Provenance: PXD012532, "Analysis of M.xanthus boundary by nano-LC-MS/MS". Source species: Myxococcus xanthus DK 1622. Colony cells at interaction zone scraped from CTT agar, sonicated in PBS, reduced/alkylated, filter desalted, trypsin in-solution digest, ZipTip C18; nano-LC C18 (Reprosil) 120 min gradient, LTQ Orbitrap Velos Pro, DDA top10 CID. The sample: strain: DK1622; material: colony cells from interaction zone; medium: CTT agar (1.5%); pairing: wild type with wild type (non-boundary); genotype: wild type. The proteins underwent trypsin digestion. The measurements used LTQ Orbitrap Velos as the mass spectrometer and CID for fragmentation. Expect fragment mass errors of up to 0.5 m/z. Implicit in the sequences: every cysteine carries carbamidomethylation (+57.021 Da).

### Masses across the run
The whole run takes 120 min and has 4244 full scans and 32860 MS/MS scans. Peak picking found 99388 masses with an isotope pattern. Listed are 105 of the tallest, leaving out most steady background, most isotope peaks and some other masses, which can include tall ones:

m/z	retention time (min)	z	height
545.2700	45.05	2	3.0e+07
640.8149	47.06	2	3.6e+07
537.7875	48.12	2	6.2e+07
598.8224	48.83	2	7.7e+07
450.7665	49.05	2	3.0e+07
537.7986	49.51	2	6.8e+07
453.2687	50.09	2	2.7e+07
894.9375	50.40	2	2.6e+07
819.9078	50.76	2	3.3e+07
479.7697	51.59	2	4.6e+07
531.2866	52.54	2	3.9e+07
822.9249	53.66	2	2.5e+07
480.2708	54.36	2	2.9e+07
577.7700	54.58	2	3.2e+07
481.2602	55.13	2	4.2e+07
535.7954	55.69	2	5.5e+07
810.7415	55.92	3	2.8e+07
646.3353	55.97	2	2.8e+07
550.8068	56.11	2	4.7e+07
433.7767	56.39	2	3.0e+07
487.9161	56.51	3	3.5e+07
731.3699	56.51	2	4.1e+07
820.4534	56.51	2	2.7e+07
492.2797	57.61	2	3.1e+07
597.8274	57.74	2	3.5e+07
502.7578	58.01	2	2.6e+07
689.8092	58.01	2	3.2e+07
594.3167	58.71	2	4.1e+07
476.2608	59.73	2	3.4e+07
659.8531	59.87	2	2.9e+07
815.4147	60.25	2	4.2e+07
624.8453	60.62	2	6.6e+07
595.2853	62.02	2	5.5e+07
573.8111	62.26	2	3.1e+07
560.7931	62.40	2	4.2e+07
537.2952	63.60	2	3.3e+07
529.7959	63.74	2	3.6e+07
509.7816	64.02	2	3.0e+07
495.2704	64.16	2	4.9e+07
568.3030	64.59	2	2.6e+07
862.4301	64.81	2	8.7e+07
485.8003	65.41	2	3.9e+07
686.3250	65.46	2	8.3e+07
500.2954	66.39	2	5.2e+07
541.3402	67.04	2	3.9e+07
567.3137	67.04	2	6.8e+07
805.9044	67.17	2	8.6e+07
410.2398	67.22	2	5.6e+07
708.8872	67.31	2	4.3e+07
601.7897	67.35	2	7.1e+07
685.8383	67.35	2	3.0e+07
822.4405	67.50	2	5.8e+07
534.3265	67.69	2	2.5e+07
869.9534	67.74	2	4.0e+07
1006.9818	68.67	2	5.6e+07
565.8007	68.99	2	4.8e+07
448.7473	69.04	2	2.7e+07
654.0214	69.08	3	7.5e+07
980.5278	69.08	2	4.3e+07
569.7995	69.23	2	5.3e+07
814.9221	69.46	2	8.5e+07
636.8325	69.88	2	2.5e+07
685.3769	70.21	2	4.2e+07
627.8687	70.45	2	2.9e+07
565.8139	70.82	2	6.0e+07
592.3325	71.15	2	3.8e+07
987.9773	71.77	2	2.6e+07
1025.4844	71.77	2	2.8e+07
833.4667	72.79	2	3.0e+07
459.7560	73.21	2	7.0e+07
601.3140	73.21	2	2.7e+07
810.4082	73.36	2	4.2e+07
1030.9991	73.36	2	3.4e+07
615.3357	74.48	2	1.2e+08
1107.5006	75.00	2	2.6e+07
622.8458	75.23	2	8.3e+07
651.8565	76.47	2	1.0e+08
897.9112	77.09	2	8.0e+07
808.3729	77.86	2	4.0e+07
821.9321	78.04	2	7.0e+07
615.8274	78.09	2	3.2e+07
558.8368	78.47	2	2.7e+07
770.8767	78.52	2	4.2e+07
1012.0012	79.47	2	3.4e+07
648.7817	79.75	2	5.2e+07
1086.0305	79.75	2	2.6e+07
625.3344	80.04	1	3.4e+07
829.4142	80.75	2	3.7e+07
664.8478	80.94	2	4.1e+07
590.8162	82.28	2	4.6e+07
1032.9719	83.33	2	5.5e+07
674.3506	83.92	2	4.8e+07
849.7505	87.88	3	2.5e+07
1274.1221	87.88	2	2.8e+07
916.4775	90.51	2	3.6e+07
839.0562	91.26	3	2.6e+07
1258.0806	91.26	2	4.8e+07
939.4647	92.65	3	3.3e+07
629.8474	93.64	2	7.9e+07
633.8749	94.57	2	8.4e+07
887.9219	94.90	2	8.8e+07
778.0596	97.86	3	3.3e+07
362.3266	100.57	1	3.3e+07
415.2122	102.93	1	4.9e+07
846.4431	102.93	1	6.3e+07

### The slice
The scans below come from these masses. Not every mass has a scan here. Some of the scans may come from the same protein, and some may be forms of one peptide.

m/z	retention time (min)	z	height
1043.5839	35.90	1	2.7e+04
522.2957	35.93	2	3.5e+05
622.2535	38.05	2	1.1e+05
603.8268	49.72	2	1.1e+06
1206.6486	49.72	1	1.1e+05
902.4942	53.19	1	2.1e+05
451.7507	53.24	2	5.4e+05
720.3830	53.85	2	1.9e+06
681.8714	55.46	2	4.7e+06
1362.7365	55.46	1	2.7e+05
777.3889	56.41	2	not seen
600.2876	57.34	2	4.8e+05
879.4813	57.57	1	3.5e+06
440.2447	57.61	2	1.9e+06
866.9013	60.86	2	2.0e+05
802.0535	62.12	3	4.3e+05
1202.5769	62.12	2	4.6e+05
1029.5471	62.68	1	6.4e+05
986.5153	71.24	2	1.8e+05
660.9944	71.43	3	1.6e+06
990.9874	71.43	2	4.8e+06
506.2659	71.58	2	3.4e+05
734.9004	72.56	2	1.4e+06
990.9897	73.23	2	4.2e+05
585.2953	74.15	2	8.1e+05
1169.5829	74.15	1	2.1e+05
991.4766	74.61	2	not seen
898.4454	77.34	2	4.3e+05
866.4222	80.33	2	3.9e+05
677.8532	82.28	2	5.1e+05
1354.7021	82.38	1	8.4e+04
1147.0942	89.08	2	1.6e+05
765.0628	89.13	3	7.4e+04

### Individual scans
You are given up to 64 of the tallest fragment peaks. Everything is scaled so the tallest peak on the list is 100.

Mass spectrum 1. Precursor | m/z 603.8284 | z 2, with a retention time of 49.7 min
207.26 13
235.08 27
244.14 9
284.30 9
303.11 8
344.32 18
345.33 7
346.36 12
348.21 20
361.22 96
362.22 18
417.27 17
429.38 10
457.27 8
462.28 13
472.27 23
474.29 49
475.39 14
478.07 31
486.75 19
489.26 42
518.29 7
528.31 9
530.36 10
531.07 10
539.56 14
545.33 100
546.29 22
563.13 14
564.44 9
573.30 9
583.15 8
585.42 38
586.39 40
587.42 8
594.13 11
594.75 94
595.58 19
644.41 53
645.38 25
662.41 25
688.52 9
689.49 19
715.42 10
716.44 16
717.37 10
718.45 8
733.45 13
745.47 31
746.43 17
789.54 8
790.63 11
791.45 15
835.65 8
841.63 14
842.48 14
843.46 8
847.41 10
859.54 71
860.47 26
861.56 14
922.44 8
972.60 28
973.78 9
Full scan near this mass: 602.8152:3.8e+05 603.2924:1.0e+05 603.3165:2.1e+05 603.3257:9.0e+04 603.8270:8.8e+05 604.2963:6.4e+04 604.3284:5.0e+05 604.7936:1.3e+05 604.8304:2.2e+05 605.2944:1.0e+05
Leading candidate: YAINTVAGAAQK [99%]
Protein: Outer membrane beta-barrel domain-containing protein (MXAN_2540, Q1D9B4)
Labelled peaks:
  235.08 b2
  346.36 y3
  348.21 b3
  417.27 y4
  457.27 y5-NH3
  462.28 b4
  474.29 y5
  475.39 y5 13C
  528.31 y6-NH3
  545.33 y6
  594.75 p-H2O²⁺
  644.41 y7
  662.41 b6
  715.42 b7-H2O
  716.44 b7-NH3
  717.37 b7-NH3 13C
  733.45 b7
  745.47 y8
  746.43 y8 13C
  859.54 y9
  860.47 y9 13C
  972.60 y10
  973.78 y10 13C

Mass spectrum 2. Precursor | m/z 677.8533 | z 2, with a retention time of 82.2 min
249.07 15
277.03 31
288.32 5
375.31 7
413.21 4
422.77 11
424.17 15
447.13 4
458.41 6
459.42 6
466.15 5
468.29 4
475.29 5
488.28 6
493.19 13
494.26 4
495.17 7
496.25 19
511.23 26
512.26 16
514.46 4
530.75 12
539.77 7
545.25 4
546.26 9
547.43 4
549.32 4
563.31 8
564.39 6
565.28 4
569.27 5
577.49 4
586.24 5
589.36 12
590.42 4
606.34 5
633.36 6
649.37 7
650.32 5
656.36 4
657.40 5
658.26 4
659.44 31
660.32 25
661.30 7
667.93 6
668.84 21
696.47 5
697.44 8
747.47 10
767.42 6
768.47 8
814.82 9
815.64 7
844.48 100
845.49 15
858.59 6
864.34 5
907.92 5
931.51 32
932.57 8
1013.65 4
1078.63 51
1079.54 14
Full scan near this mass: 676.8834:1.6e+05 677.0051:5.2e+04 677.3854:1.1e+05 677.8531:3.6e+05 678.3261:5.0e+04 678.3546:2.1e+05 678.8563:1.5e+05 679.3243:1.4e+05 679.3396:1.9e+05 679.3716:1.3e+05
Leading candidate: FEFSPSATLSLR [99%]
Protein: Outer membrane beta-barrel domain-containing protein (MXAN_2540, Q1D9B4)
Labelled peaks:
  249.07 a2
  277.03 b2
  288.32 y2
  375.31 y3
  422.77 y8²⁺
  424.17 b3
  488.28 y4
  493.19 b4-H2O
  494.26 b4-H2O 13C
  511.23 b4
  530.75 y10-H2O²⁺
  539.77 y10²⁺
  589.36 y5
  590.42 y5 13C
  668.84 p-H2O²⁺
  747.47 y7
  844.48 y8
  845.49 y8 13C
  931.51 y9
  932.57 y9 13C
  1078.63 y10
  1079.54 y10 13C

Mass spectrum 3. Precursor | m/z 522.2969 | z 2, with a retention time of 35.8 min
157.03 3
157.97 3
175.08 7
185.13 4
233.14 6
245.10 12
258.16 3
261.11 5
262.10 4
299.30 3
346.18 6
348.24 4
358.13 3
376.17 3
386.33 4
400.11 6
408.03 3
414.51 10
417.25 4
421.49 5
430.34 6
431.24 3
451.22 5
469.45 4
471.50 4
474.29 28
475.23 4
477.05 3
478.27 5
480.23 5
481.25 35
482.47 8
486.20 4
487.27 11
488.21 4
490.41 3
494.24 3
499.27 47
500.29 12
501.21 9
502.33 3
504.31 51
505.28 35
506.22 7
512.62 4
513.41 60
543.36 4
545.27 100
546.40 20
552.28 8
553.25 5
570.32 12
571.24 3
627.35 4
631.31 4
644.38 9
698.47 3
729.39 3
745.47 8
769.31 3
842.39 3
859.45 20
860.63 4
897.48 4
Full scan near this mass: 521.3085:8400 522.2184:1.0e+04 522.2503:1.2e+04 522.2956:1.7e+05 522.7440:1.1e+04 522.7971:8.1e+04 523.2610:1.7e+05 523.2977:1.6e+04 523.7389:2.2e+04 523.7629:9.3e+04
Compared with scan 1, this peptide measures about 163.06 Da lighter. Shared peaks include that scan's y3, y4, y5, y6, y7, y8 and y9. Moved by the same mass: that scan's b3 to 185.13 (b2 here), b4 to 299.30 (b3 here), b6 to 499.27 (b5 here), b7 to 570.32 (b6 here).
Leading candidate: AINTVAGAAQK [99%]
Protein: Outer membrane beta-barrel domain-containing protein (MXAN_2540, Q1D9B4)
Labelled peaks:
  157.03 a2
  185.13 b2
  258.16 y2-NH3
  299.30 b3
  346.18 y3
  417.25 y4
  474.29 y5
  475.23 y5 13C
  481.25 b5-H2O
  487.27 y10²⁺
  499.27 b5
  500.29 b5 13C
  513.41 p-H2O²⁺
  545.27 y6
  546.40 y6 13C
  552.28 b6-H2O
  570.32 b6
  571.24 b6 13C
  644.38 y7
  698.47 b8
  745.47 y8
  842.39 y9-NH3
  859.45 y9
  860.63 y9 13C
  897.48 b10

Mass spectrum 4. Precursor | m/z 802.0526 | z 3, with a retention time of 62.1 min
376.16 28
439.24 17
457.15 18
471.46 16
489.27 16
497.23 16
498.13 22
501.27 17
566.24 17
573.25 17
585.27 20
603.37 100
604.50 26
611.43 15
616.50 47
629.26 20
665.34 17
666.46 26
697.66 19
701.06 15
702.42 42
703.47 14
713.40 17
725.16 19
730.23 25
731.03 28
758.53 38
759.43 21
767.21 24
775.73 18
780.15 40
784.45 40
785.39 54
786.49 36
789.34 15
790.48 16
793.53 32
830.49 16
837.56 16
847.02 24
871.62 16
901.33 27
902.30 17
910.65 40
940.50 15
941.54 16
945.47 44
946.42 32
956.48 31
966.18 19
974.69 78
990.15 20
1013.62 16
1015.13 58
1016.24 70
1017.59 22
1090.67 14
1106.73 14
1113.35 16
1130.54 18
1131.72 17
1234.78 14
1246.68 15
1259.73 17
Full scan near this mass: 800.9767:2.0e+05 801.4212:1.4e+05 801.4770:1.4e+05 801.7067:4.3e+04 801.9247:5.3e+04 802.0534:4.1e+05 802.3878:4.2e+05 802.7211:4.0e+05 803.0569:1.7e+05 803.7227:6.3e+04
Leading candidate: SANALQQNEGGGFNADQVNIQTK [99%]
Protein: Alginate export domain-containing protein (MXAN_0219, Q1DFS2)
Labelled peaks:
  376.16 y3
  439.24 b5-H2O
  457.15 b5
  489.27 y4
  585.27 b6
  603.37 y5
  604.50 y5 13C
  702.42 y6
  703.47 y6 13C
  713.40 b7
  725.16 y14²⁺
  730.23 b15²⁺
  789.34 y15²⁺
  830.49 y7
  901.33 b18²⁺ or y17-H2O²⁺
  910.65 y17²⁺
  945.47 y8
  946.42 y8 13C
  956.48 b9
  974.69 y18²⁺
  1015.13 b20²⁺
  1130.54 y10

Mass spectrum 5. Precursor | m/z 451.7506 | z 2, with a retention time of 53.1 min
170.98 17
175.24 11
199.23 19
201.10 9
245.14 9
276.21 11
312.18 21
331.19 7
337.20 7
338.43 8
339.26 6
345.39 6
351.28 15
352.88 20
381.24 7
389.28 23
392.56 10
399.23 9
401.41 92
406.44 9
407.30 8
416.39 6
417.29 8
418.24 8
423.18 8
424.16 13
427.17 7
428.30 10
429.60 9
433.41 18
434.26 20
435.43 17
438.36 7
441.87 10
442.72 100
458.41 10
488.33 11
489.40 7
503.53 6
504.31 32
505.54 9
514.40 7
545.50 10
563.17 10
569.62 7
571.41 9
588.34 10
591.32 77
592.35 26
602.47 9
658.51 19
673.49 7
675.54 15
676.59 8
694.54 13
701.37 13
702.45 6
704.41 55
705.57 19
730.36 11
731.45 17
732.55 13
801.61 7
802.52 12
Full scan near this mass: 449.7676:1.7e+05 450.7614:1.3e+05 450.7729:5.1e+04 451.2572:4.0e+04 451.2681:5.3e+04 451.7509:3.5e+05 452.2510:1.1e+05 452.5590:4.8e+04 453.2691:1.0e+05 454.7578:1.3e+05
Leading candidate: TPLSDITR [99%]
Protein: Alginate export domain-containing protein (MXAN_0219, Q1DFS2)
Labelled peaks:
  175.24 y1
  199.23 b2
  276.21 y2
  312.18 b3
  352.88 y6²⁺
  381.24 b4-H2O
  389.28 y3
  399.23 b4
  401.41 y7²⁺
  442.72 p-H2O²⁺
  504.31 y4
  514.40 b5
  591.32 y5
  592.35 y5 13C
  704.41 y6
  705.57 y6 13C
  801.61 y7

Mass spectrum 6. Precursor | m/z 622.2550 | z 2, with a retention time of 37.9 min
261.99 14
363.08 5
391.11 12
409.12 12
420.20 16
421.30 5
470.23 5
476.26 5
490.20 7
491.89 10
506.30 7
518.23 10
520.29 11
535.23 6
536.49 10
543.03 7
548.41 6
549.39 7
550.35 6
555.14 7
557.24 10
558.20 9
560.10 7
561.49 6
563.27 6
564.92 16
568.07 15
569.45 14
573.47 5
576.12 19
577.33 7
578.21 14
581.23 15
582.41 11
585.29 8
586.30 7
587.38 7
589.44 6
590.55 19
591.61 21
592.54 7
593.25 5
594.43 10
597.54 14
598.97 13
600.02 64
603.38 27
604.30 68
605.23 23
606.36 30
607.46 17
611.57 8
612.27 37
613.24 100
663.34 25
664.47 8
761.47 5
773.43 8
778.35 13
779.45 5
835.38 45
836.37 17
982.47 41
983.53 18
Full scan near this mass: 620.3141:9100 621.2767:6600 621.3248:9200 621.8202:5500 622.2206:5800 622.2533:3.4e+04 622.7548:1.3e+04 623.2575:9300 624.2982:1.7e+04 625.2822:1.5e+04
Leading candidate: CTFGDGGEGSTR [99%]
Protein: Outer membrane beta-barrel domain-containing protein (MXAN_2540, Q1D9B4)
Labelled peaks:
  261.99 b2
  363.08 y3
  391.11 b3-H2O
  409.12 b3
  420.20 y4
  421.30 y4 13C
  491.89 y10²⁺
  549.39 y5
  563.27 b5-H2O
  581.23 b5
  606.36 y6
  613.24 p-H2O²⁺
  663.34 y7
  664.47 y7 13C
  778.35 y8
  779.45 y8 13C
  835.38 y9
  836.37 y9 13C
  982.47 y10
  983.53 y10 13C

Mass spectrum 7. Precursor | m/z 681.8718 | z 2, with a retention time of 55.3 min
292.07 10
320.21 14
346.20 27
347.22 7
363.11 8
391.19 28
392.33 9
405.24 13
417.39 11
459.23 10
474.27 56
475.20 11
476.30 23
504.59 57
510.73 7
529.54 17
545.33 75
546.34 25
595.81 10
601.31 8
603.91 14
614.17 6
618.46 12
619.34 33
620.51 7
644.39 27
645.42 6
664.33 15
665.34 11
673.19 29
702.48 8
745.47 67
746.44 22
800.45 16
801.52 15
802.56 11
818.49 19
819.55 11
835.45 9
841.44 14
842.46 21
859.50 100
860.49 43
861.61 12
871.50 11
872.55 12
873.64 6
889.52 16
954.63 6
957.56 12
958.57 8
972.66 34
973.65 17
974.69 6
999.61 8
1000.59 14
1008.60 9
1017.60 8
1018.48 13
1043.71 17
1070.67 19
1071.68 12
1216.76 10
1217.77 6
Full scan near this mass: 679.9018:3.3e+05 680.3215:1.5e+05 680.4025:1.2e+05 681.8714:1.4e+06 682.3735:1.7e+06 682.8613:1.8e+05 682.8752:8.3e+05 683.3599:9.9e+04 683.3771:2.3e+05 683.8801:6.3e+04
Relative to scan 1, this peptide measures about 156.09 Da heavier. Recurring here: that scan's y3, y4, y5, y6, y7, y8, y9 and y10. Moved by the same mass: that scan's b2 to 391.19 (b4 here), b4 to 618.46 (b6 here), b6 to 818.49 (b8 here), b7 to 889.52 (b9 here).
Leading candidate: VGYAINTVAGAAQK [99%]
Protein: Outer membrane beta-barrel domain-containing protein (MXAN_2540, Q1D9B4)
Labelled peaks:
  320.21 b3
  346.20 y3
  391.19 b4
  392.33 b4 13C
  417.39 y4
  474.27 y5
  475.20 y5 13C
  476.30 a5
  545.33 y6
  546.34 y6 13C
  601.31 b6-NH3
  603.91 y12²⁺
  618.46 b6
  644.39 y7
  645.42 y7 13C
  673.19 p-H2O²⁺
  745.47 y8
  746.44 y8 13C
  800.45 b8-H2O
  818.49 b8
  819.55 b8 13C
  841.44 y9-H2O
  842.46 y9-NH3
  859.50 y9
  860.49 y9 13C
  871.50 b9-H2O
  872.55 b9-NH3
  873.64 b9-NH3 13C
  889.52 b9
  954.63 y10-H2O
  972.66 y10
  973.65 y10 13C
  999.61 b11-H2O
  1000.59 b11-NH3
  1017.60 b11
  1043.71 y11
  1070.67 b12-H2O
  1071.68 b12-H2O 13C
  1216.76 b13
  1217.77 b13 13C

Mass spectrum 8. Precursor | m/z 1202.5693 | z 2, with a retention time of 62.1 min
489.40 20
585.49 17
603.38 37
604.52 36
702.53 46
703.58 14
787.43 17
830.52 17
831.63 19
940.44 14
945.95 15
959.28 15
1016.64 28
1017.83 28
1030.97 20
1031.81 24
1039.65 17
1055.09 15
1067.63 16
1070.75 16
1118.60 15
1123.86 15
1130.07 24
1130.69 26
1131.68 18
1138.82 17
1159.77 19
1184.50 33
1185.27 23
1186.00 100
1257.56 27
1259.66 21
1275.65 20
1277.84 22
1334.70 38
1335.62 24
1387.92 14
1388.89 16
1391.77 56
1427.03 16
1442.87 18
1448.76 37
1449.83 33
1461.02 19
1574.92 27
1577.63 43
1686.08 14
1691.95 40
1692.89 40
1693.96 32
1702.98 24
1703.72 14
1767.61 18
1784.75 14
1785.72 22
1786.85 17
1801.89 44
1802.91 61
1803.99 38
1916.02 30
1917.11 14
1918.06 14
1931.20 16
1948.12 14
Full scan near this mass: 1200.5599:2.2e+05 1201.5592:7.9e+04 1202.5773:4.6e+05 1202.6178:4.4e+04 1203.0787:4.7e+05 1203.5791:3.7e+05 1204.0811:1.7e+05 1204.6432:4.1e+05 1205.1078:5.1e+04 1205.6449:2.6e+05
The same neutral mass as scan 4, at another charge and at about the same time. The peaks in common include scan 4's y4, y5, y6, y7 and y10.
Leading candidate: SANALQQNEGGGFNADQVNIQTK [99%]
Protein: Alginate export domain-containing protein (MXAN_0219, Q1DFS2)
Labelled peaks:
  489.40 y4
  585.49 b6 or y5-H2O
  603.38 y5
  702.53 y6
  703.58 y6 13C
  830.52 y7
  1016.64 y9
  1070.75 b11
  1123.86 y21²⁺
  1130.69 y10
  1131.68 y10 13C
  1257.56 b13-NH3
  1259.66 y11-H2O
  1277.84 y11
  1334.70 y12
  1335.62 y12 13C
  1388.89 b14
  1391.77 y13
  1448.76 y14
  1449.83 y14 13C
  1574.92 b16
  1577.63 y15
  1691.95 y16
  1692.89 y16 13C
  1702.98 b17
  1784.75 b18-NH3
  1801.89 b18
  1916.02 b19
  1917.11 b19 13C
  1948.12 y18

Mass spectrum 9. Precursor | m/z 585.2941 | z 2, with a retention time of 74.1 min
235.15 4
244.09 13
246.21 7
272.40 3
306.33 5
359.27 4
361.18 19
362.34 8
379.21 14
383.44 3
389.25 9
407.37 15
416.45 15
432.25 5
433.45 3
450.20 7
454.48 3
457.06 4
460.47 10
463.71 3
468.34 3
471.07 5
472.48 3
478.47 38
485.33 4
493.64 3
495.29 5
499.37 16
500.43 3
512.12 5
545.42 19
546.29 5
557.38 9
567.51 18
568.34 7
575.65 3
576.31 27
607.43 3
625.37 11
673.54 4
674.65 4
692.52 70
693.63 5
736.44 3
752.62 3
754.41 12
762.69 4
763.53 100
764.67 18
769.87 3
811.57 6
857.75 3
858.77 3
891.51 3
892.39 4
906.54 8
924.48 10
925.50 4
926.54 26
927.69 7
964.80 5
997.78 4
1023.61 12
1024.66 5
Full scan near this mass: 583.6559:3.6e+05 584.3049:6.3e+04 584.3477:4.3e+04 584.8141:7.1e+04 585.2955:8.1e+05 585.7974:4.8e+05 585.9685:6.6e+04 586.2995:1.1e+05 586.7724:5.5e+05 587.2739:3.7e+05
Leading candidate: GDAYAFEGLVK [99%]
Protein: Alginate export domain-containing protein (MXAN_0219, Q1DFS2)
Labelled peaks:
  244.09 b3
  246.21 y2
  359.27 y3
  379.21 a4
  389.25 b4-H2O
  407.37 b4
  416.45 y4
  478.47 b5
  499.37 y9²⁺
  545.42 y5
  546.29 y5 13C
  576.31 p-H2O²⁺
  607.43 b6-H2O
  625.37 b6
  692.52 y6
  693.63 y6 13C
  736.44 b7-H2O
  754.41 b7
  763.53 y7
  764.67 y7 13C
  811.57 b8
  906.54 b9-H2O
  924.48 b9
  925.50 b9 13C
  926.54 y8
  927.69 y8 13C
  997.78 y9
  1023.61 b10
  1024.66 b10 13C

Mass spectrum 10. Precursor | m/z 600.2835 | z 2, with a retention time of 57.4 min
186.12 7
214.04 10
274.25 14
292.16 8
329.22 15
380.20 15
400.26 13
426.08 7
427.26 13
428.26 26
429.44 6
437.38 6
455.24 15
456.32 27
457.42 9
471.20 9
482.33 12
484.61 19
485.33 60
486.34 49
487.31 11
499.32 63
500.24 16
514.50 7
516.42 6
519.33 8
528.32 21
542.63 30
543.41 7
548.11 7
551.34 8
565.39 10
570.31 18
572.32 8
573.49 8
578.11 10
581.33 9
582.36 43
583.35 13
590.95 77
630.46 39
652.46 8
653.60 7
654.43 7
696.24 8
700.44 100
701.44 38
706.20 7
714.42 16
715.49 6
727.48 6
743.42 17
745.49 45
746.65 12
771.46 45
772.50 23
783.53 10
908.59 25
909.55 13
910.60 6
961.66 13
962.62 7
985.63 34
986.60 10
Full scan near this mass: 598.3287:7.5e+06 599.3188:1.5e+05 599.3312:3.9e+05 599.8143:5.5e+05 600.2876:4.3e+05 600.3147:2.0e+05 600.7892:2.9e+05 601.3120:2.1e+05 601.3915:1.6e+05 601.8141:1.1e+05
Leading candidate: GSFYDGSPTIR [90%]
Protein: Alginate export domain-containing protein (MXAN_0219, Q1DFS2)
Labelled peaks:
  274.25 b3-H2O
  292.16 b3
  427.26 a4
  437.38 b4-H2O
  455.24 b4
  519.33 y9-H2O²⁺
  528.32 y9²⁺
  570.31 b5
  573.49 y5
  630.46 y6
  696.24 b7-H2O
  714.42 b7
  715.49 b7 13C
  727.48 y7-H2O
  745.49 y7
  746.65 y7 13C
  908.59 y8
  909.55 y8 13C

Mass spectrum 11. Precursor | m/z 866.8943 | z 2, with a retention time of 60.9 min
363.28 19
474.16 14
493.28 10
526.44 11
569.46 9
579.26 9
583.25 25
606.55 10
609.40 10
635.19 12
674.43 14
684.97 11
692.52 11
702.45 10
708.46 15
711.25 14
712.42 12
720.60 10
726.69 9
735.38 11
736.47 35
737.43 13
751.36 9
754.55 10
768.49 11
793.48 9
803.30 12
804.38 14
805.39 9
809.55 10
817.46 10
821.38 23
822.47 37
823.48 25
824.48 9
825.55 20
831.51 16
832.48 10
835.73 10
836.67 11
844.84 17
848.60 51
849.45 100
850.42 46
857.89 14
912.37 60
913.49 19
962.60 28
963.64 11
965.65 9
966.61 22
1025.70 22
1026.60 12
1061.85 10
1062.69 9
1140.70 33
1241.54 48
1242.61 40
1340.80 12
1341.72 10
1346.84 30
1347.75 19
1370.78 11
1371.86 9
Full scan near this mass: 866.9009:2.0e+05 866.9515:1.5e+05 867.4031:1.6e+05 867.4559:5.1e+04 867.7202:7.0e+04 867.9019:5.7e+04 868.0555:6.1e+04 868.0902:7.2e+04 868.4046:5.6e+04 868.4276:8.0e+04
Leading candidate: YTGAVTDISNQGYGMR [99%]
Protein: Alginate export domain-containing protein (MXAN_0219, Q1DFS2)
Labelled peaks:
  363.28 y3
  526.44 y4
  583.25 y5
  708.46 b7
  711.25 y6
  821.38 b8
  825.55 y7
  857.89 p-H2O²⁺
  912.37 y8
  913.49 y8 13C
  1025.70 y9
  1026.60 y9 13C
  1140.70 y10
  1241.54 y11
  1242.61 y11 13C
  1340.80 y12
  1341.72 y12 13C
  1370.78 b13
  1371.86 b13 13C

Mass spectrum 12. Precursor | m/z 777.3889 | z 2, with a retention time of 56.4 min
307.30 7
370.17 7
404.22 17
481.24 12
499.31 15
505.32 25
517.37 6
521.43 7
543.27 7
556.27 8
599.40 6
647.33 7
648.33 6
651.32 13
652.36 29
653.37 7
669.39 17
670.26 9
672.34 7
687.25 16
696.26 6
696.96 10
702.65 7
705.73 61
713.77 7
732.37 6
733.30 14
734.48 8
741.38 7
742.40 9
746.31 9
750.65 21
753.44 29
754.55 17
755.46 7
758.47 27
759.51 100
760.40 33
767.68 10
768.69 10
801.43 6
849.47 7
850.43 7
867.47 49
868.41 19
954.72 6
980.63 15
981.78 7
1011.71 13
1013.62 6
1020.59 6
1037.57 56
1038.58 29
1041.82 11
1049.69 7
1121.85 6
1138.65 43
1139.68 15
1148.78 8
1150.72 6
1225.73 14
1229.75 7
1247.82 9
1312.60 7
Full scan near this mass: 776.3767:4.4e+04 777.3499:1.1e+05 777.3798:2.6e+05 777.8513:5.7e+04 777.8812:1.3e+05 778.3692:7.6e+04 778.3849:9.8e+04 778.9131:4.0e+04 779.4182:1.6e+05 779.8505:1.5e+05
Leading candidate: SGPSSTGLNTFTGTAR [90%]
Protein: Alginate export domain-containing protein (MXAN_0219, Q1DFS2)
Labelled peaks:
  404.22 y4
  499.31 b6-H2O
  505.32 y5
  517.37 b6
  556.27 b7-H2O
  652.36 y6
  653.37 y6 13C
  669.39 b8-H2O
  670.26 b8-H2O 13C
  687.25 b8
  705.73 y14²⁺
  753.44 y7
  754.55 y7 13C
  768.69 p-H2O²⁺
  801.43 b9
  849.47 y8-H2O
  867.47 y8
  868.41 y8 13C
  980.63 y9
  981.78 y9 13C
  1020.59 y10-NH3
  1037.57 y10
  1038.58 y10 13C
  1138.65 y11
  1139.68 y11 13C
  1150.72 b12
  1225.73 y12
  1312.60 y13

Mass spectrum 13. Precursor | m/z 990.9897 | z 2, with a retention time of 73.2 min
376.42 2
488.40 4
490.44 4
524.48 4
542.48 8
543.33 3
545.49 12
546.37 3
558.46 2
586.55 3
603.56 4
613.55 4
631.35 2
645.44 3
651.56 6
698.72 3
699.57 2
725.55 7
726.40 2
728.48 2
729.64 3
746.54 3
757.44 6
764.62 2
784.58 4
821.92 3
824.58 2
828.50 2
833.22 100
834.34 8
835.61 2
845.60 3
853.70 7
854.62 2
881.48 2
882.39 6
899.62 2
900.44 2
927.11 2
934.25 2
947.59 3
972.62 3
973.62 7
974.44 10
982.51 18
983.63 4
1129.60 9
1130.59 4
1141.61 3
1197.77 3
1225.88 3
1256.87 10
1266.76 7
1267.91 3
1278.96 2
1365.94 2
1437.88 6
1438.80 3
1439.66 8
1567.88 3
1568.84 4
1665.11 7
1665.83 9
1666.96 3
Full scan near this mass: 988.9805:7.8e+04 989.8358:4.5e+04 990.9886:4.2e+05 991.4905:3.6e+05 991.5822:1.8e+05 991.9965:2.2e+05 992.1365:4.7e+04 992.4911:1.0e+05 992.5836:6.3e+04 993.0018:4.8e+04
Leading candidate: GCVPPTLDELDGNAPGQIK [99%]
Protein: Outer membrane beta-barrel domain-containing protein (MXAN_2540, Q1D9B4)
Labelled peaks:
  524.48 y5-H2O
  542.48 y5
  543.33 y5 13C
  613.55 y6
  725.55 b7
  726.40 b7 13C
  784.58 y8
  833.22 y16²⁺
  899.62 y9
  1141.61 y11
  1197.77 b11
  1256.87 y12
  1439.66 b14
  1567.88 y15
  1665.11 y16

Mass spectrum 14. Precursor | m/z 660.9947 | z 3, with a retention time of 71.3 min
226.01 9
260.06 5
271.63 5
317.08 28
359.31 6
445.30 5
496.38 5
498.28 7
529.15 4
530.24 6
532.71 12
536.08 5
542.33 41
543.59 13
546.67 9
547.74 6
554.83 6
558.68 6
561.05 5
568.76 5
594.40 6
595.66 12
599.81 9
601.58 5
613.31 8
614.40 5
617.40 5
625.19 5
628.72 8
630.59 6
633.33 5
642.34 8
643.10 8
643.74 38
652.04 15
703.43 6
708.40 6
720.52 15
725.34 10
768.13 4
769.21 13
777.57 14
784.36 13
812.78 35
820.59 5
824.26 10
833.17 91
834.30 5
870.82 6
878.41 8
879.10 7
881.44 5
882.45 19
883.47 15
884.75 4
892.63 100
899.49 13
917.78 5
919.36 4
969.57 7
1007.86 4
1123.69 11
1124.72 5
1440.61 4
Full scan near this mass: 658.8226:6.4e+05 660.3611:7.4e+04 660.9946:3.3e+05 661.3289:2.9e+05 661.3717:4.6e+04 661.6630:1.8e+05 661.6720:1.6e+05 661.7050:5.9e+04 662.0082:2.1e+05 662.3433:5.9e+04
Same neutral mass as scan 13, at another charge, but 2 min earlier. The peaks in common include scan 13's b7, y5, y6, y8, y9 and y16²⁺.
Leading candidate: GCVPPTLDELDGNAPGQIK [99%]
Protein: Outer membrane beta-barrel domain-containing protein (MXAN_2540, Q1D9B4)
Labelled peaks:
  260.06 y2
  271.63 y5²⁺
  317.08 b3
  445.30 y4
  532.71 b10-H2O²⁺
  542.33 y5
  613.31 y6
  628.72 y12²⁺
  720.52 b14²⁺
  725.34 b7
  769.21 b15²⁺
  784.36 y8
  833.17 y16²⁺
  881.44 y9-H2O
  882.45 y17²⁺ or y9-NH3
  899.49 y9

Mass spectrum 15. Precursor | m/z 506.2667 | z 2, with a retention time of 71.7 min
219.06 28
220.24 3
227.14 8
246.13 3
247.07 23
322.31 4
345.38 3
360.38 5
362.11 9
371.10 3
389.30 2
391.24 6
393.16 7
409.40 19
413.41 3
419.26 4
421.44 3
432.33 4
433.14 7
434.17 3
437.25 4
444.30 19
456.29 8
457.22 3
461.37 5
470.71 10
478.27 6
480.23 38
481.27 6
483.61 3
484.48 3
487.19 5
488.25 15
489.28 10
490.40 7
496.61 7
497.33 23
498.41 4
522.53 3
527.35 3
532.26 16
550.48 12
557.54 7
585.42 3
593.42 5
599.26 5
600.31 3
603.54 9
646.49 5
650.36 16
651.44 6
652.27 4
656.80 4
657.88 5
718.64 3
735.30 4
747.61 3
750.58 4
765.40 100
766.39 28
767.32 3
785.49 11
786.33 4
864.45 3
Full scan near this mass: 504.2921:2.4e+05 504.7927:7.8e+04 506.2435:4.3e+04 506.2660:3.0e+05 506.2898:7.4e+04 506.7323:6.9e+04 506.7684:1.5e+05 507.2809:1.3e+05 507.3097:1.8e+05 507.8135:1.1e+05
Leading candidate: FVDGLASFR [99%]
Protein: Alginate export domain-containing protein (MXAN_0219, Q1DFS2)
Labelled peaks:
  219.06 a2
  247.07 b2
  322.31 y2
  362.11 b3
  409.40 y3
  419.26 b4
  480.23 y4
  481.27 y4 13C
  497.33 p-H2O²⁺
  532.26 b5
  593.42 y5
  650.36 y6
  651.44 y6 13C
  765.40 y7
  766.39 y7 13C
  864.45 y8

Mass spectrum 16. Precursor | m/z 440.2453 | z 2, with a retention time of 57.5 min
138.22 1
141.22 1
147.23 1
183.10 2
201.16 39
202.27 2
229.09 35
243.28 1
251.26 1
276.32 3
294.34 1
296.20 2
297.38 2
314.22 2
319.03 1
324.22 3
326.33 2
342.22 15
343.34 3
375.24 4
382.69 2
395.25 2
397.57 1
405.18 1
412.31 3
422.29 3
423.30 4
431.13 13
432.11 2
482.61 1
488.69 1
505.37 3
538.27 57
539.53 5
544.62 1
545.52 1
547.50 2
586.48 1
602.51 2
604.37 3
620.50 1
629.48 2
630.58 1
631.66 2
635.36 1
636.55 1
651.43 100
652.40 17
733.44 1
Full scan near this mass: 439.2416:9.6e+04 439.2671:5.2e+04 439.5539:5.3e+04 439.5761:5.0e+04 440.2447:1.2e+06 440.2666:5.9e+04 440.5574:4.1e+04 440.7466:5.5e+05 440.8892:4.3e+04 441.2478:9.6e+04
Leading candidate: DLIYVEK [99%]
Protein: Outer membrane beta-barrel domain-containing protein (MXAN_2540, Q1D9B4)
Labelled peaks:
  201.16 a2
  229.09 b2
  276.32 y2
  324.22 b3-H2O
  342.22 b3
  375.24 y3
  431.13 p-H2O²⁺
  505.37 b4
  538.27 y4
  604.37 b5
  651.43 y5
  652.40 y5 13C

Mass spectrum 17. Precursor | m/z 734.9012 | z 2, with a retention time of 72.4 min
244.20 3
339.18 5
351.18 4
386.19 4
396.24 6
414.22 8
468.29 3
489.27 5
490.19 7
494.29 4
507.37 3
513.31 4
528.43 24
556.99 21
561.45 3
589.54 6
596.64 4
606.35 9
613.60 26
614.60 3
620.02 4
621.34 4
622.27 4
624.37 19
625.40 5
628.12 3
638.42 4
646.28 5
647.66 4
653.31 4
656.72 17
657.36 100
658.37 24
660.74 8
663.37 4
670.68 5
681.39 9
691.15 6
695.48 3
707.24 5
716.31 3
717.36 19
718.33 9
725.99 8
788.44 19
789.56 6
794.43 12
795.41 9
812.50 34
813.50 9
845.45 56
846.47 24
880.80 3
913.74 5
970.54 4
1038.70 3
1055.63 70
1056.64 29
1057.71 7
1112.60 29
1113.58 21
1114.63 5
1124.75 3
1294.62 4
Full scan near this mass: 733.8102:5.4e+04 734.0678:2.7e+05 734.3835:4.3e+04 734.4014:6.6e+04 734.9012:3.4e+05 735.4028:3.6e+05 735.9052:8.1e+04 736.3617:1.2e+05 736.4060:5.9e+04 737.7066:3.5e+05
Leading candidate: GVSLGPIGMPAGSAVR [99%]
Protein: Alginate export domain-containing protein (MXAN_0219, Q1DFS2)
Labelled peaks:
  244.20 b3
  339.18 b4-H2O
  396.24 b5-H2O
  414.22 b5
  489.27 y5
  494.29 b6-NH3
  528.43 y11²⁺
  556.99 y12²⁺
  606.35 b7-H2O
  613.60 y13²⁺
  624.37 b7
  625.40 b7 13C
  656.72 y14²⁺
  657.36 y7
  658.37 y7 13C
  663.37 b8-H2O
  681.39 b8
  725.99 p-H2O²⁺
  788.44 y8
  789.56 y8 13C
  794.43 b9-H2O
  812.50 b9
  813.50 b9 13C
  845.45 y9
  846.47 y9 13C
  1055.63 y11
  1056.64 y11 13C
  1112.60 y12
  1113.58 y12 13C

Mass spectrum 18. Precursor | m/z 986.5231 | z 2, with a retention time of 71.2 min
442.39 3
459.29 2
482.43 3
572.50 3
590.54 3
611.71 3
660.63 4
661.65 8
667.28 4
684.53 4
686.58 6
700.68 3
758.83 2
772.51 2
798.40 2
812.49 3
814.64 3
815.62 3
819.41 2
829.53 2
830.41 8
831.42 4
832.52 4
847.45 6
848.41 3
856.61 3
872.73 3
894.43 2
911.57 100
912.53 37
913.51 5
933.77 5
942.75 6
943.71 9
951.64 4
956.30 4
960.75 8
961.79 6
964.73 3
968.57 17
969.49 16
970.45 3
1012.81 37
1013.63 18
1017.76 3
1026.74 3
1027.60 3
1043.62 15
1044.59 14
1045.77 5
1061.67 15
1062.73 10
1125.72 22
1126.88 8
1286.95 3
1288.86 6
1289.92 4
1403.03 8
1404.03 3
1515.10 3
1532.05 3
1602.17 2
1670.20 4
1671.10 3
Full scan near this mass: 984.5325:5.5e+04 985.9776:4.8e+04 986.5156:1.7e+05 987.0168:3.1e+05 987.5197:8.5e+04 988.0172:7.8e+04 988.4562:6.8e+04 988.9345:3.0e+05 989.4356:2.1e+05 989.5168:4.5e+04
Leading candidate: LGAEAQNYLTPGANLGVGAR [99%]
Protein: Outer membrane beta-barrel domain-containing protein (MXAN_2540, Q1D9B4)
Labelled peaks:
  459.29 y5
  572.50 y6
  684.53 b7
  686.58 y7
  814.64 y9
  819.41 a8
  829.53 b8-H2O
  830.41 b8-NH3
  831.42 b8-NH3 13C
  847.45 b8
  848.41 b8 13C
  911.57 y10
  912.53 y10 13C
  942.75 b9-H2O
  943.71 b9-NH3
  960.75 b9
  961.79 b9 13C
  1012.81 y11
  1013.63 y11 13C
  1043.62 b10-H2O
  1061.67 b10
  1062.73 b10 13C
  1125.72 y12
  1126.88 y12 13C
  1286.95 b13
  1288.86 y13
  1289.92 y13 13C
  1403.03 y14
  1404.03 y14 13C
  1602.17 y16
  1670.20 b17
  1671.10 b17 13C

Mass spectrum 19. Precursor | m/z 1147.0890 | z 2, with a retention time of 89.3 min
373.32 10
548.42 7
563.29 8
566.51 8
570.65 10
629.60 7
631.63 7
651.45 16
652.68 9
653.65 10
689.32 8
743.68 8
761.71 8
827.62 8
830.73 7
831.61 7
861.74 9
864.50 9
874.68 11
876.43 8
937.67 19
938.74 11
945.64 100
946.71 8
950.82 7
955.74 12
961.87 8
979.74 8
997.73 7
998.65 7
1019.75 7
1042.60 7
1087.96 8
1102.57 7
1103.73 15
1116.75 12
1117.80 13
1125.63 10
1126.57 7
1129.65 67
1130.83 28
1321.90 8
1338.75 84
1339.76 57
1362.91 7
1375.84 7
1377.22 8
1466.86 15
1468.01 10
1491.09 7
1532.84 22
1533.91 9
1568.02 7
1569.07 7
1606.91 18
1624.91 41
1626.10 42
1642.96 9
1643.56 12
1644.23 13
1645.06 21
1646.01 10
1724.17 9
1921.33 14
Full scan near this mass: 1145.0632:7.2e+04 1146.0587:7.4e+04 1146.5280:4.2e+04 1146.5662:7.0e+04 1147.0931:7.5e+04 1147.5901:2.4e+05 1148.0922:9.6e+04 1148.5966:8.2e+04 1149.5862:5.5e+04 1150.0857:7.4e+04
Leading candidate: ELTLLVGTQPVYDNVYDPTR [90%]
Protein: Alginate export domain-containing protein (MXAN_0219, Q1DFS2)
Labelled peaks:
  373.32 y3
  570.65 b5
  651.45 y5
  827.62 b8
  864.50 y7
  937.67 b9-H2O
  955.74 b9
  979.74 y8
  1125.63 y9-NH3
  1126.57 y9-NH3 13C
  1338.75 y11
  1339.76 y11 13C
  1466.86 y12
  1468.01 y12 13C
  1568.02 y13
  1569.07 y13 13C
  1606.91 y14-H2O
  1624.91 y14
  1626.10 y14 13C
  1642.96 b15

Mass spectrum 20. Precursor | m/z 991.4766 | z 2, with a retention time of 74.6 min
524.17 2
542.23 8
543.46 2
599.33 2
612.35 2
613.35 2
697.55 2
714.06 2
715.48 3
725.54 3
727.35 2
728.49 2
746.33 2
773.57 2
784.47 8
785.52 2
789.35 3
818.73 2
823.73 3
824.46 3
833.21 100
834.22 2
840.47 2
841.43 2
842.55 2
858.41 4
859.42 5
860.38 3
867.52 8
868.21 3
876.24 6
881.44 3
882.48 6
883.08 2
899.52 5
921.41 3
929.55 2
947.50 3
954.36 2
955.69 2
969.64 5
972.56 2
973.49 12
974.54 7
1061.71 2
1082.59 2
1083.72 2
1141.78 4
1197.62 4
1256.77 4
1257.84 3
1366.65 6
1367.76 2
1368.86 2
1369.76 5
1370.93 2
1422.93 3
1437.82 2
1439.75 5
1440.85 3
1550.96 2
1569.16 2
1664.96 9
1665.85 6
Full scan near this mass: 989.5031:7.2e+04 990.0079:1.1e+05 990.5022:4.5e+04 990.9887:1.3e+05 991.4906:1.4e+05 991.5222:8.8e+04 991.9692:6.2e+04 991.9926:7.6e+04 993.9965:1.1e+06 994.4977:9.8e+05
Leading candidate: GCVPPTLDELDGNAPGQIK isolated at M+1 [90%]
Protein: Outer membrane beta-barrel domain-containing protein (MXAN_2540, Q1D9B4)
Labelled peaks:
  542.23 y5
  612.35 b6
  613.35 y6
  725.54 b7
  784.47 y8
  785.52 y8 13C
  833.21 y16²⁺
  840.47 b8
  881.44 y9-H2O
  899.52 y9
  969.64 b9
  1082.59 b10
  1141.78 y11
  1197.62 b11
  1256.77 y12
  1257.84 y12 13C
  1369.76 y13
  1370.93 y13 13C
  1439.75 b14
  1440.85 b14 13C
  1664.96 y16
  1665.85 y16 13C

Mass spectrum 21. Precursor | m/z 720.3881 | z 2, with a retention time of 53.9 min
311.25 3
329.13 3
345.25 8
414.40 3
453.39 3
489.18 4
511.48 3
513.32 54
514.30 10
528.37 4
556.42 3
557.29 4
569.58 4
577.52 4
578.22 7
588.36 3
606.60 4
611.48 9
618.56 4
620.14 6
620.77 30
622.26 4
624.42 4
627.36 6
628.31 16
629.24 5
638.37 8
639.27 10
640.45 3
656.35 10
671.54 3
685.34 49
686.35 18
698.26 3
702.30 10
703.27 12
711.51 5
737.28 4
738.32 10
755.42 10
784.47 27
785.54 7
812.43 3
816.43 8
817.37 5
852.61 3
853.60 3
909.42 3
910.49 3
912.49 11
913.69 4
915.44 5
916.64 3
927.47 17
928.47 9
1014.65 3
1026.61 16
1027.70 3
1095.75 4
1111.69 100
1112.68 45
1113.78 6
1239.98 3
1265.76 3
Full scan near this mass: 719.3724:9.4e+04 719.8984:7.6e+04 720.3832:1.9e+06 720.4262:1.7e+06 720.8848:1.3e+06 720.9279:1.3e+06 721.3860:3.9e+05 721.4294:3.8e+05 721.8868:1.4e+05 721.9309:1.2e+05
Leading candidate: VSVQNQVGDPAGLR [99%]
Protein: Alginate export domain-containing protein (MXAN_0219, Q1DFS2)
Labelled peaks:
  345.25 y3
  513.32 y5
  514.30 y5 13C
  528.37 b5
  627.36 y12²⁺
  628.31 y6
  629.24 y6 13C
  638.37 b6-H2O
  639.27 b6-NH3
  640.45 b6-NH3 13C
  656.35 b6
  685.34 y7
  686.35 y7 13C
  711.51 p-H2O²⁺
  738.32 b7-NH3
  755.42 b7
  784.47 y8
  785.54 y8 13C
  812.43 b8
  909.42 b9-H2O
  910.49 b9-NH3
  912.49 y9
  927.47 b9
  928.47 b9 13C
  1026.61 y10
  1027.70 y10 13C
  1265.76 b13

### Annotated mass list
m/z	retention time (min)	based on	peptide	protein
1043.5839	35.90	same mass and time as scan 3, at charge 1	AINTVAGAAQK	Outer membrane beta-barrel domain-containing protein (Q1D9B4)
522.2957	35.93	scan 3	AINTVAGAAQK	Outer membrane beta-barrel domain-containing protein (Q1D9B4)
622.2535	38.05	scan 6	CTFGDGGEGSTR	Outer membrane beta-barrel domain-containing protein (Q1D9B4)
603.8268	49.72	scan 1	YAINTVAGAAQK	Outer membrane beta-barrel domain-containing protein (Q1D9B4)
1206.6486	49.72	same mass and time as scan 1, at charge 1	YAINTVAGAAQK	Outer membrane beta-barrel domain-containing protein (Q1D9B4)
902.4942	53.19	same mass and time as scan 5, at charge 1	TPLSDITR	Alginate export domain-containing protein (Q1DFS2)
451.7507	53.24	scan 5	TPLSDITR	Alginate export domain-containing protein (Q1DFS2)
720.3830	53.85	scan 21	VSVQNQVGDPAGLR	Alginate export domain-containing protein (Q1DFS2)
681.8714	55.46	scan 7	VGYAINTVAGAAQK	Outer membrane beta-barrel domain-containing protein (Q1D9B4)
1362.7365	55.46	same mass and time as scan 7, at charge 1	VGYAINTVAGAAQK	Outer membrane beta-barrel domain-containing protein (Q1D9B4)
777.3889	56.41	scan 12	SGPSSTGLNTFTGTAR	Alginate export domain-containing protein (Q1DFS2)
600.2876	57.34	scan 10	GSFYDGSPTIR	Alginate export domain-containing protein (Q1DFS2)
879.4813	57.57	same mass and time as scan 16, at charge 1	DLIYVEK	Outer membrane beta-barrel domain-containing protein (Q1D9B4)
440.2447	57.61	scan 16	DLIYVEK	Outer membrane beta-barrel domain-containing protein (Q1D9B4)
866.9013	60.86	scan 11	YTGAVTDISNQGYGMR	Alginate export domain-containing protein (Q1DFS2)
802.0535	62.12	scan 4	SANALQQNEGGGFNADQVNIQTK	Alginate export domain-containing protein (Q1DFS2)
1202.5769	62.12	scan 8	SANALQQNEGGGFNADQVNIQTK	Alginate export domain-containing protein (Q1DFS2)
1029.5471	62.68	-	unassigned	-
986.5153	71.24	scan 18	LGAEAQNYLTPGANLGVGAR	Outer membrane beta-barrel domain-containing protein (Q1D9B4)
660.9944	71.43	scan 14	GCVPPTLDELDGNAPGQIK	Outer membrane beta-barrel domain-containing protein (Q1D9B4)
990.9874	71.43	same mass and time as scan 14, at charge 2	GCVPPTLDELDGNAPGQIK	Outer membrane beta-barrel domain-containing protein (Q1D9B4)
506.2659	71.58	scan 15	FVDGLASFR	Alginate export domain-containing protein (Q1DFS2)
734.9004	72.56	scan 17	GVSLGPIGMPAGSAVR	Alginate export domain-containing protein (Q1DFS2)
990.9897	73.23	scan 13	GCVPPTLDELDGNAPGQIK	Outer membrane beta-barrel domain-containing protein (Q1D9B4)
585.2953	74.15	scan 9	GDAYAFEGLVK	Alginate export domain-containing protein (Q1DFS2)
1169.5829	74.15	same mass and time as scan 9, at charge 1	GDAYAFEGLVK	Alginate export domain-containing protein (Q1DFS2)
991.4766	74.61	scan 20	GCVPPTLDELDGNAPGQIK isolated at M+1	Outer membrane beta-barrel domain-containing protein (Q1D9B4)
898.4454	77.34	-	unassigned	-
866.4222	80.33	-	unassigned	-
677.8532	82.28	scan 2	FEFSPSATLSLR	Outer membrane beta-barrel domain-containing protein (Q1D9B4)
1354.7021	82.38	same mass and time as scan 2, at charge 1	FEFSPSATLSLR	Outer membrane beta-barrel domain-containing protein (Q1D9B4)
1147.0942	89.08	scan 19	ELTLLVGTQPVYDNVYDPTR	Alginate export domain-containing protein (Q1DFS2)
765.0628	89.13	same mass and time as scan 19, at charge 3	ELTLLVGTQPVYDNVYDPTR	Alginate export domain-containing protein (Q1DFS2)

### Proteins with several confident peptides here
- Scans 1, 2, 3, 6, 7, 13, 14, 16, 18 and 20: 8 peptides of Outer membrane beta-barrel domain-containing protein (MXAN_2540, Q1D9B4). These scans cover residues 61-72, 99-143, 189-208 and 223-229 of its 256 residues.
- Scans 4, 5, 8, 9, 10, 11, 12, 15, 17, 19 and 21: 10 peptides of Alginate export domain-containing protein (MXAN_0219, Q1DFS2). These scans cover residues 126-155, 179-187, 199-221, 235-262, 342-368, 497-512 and 583-593 of its 608 residues.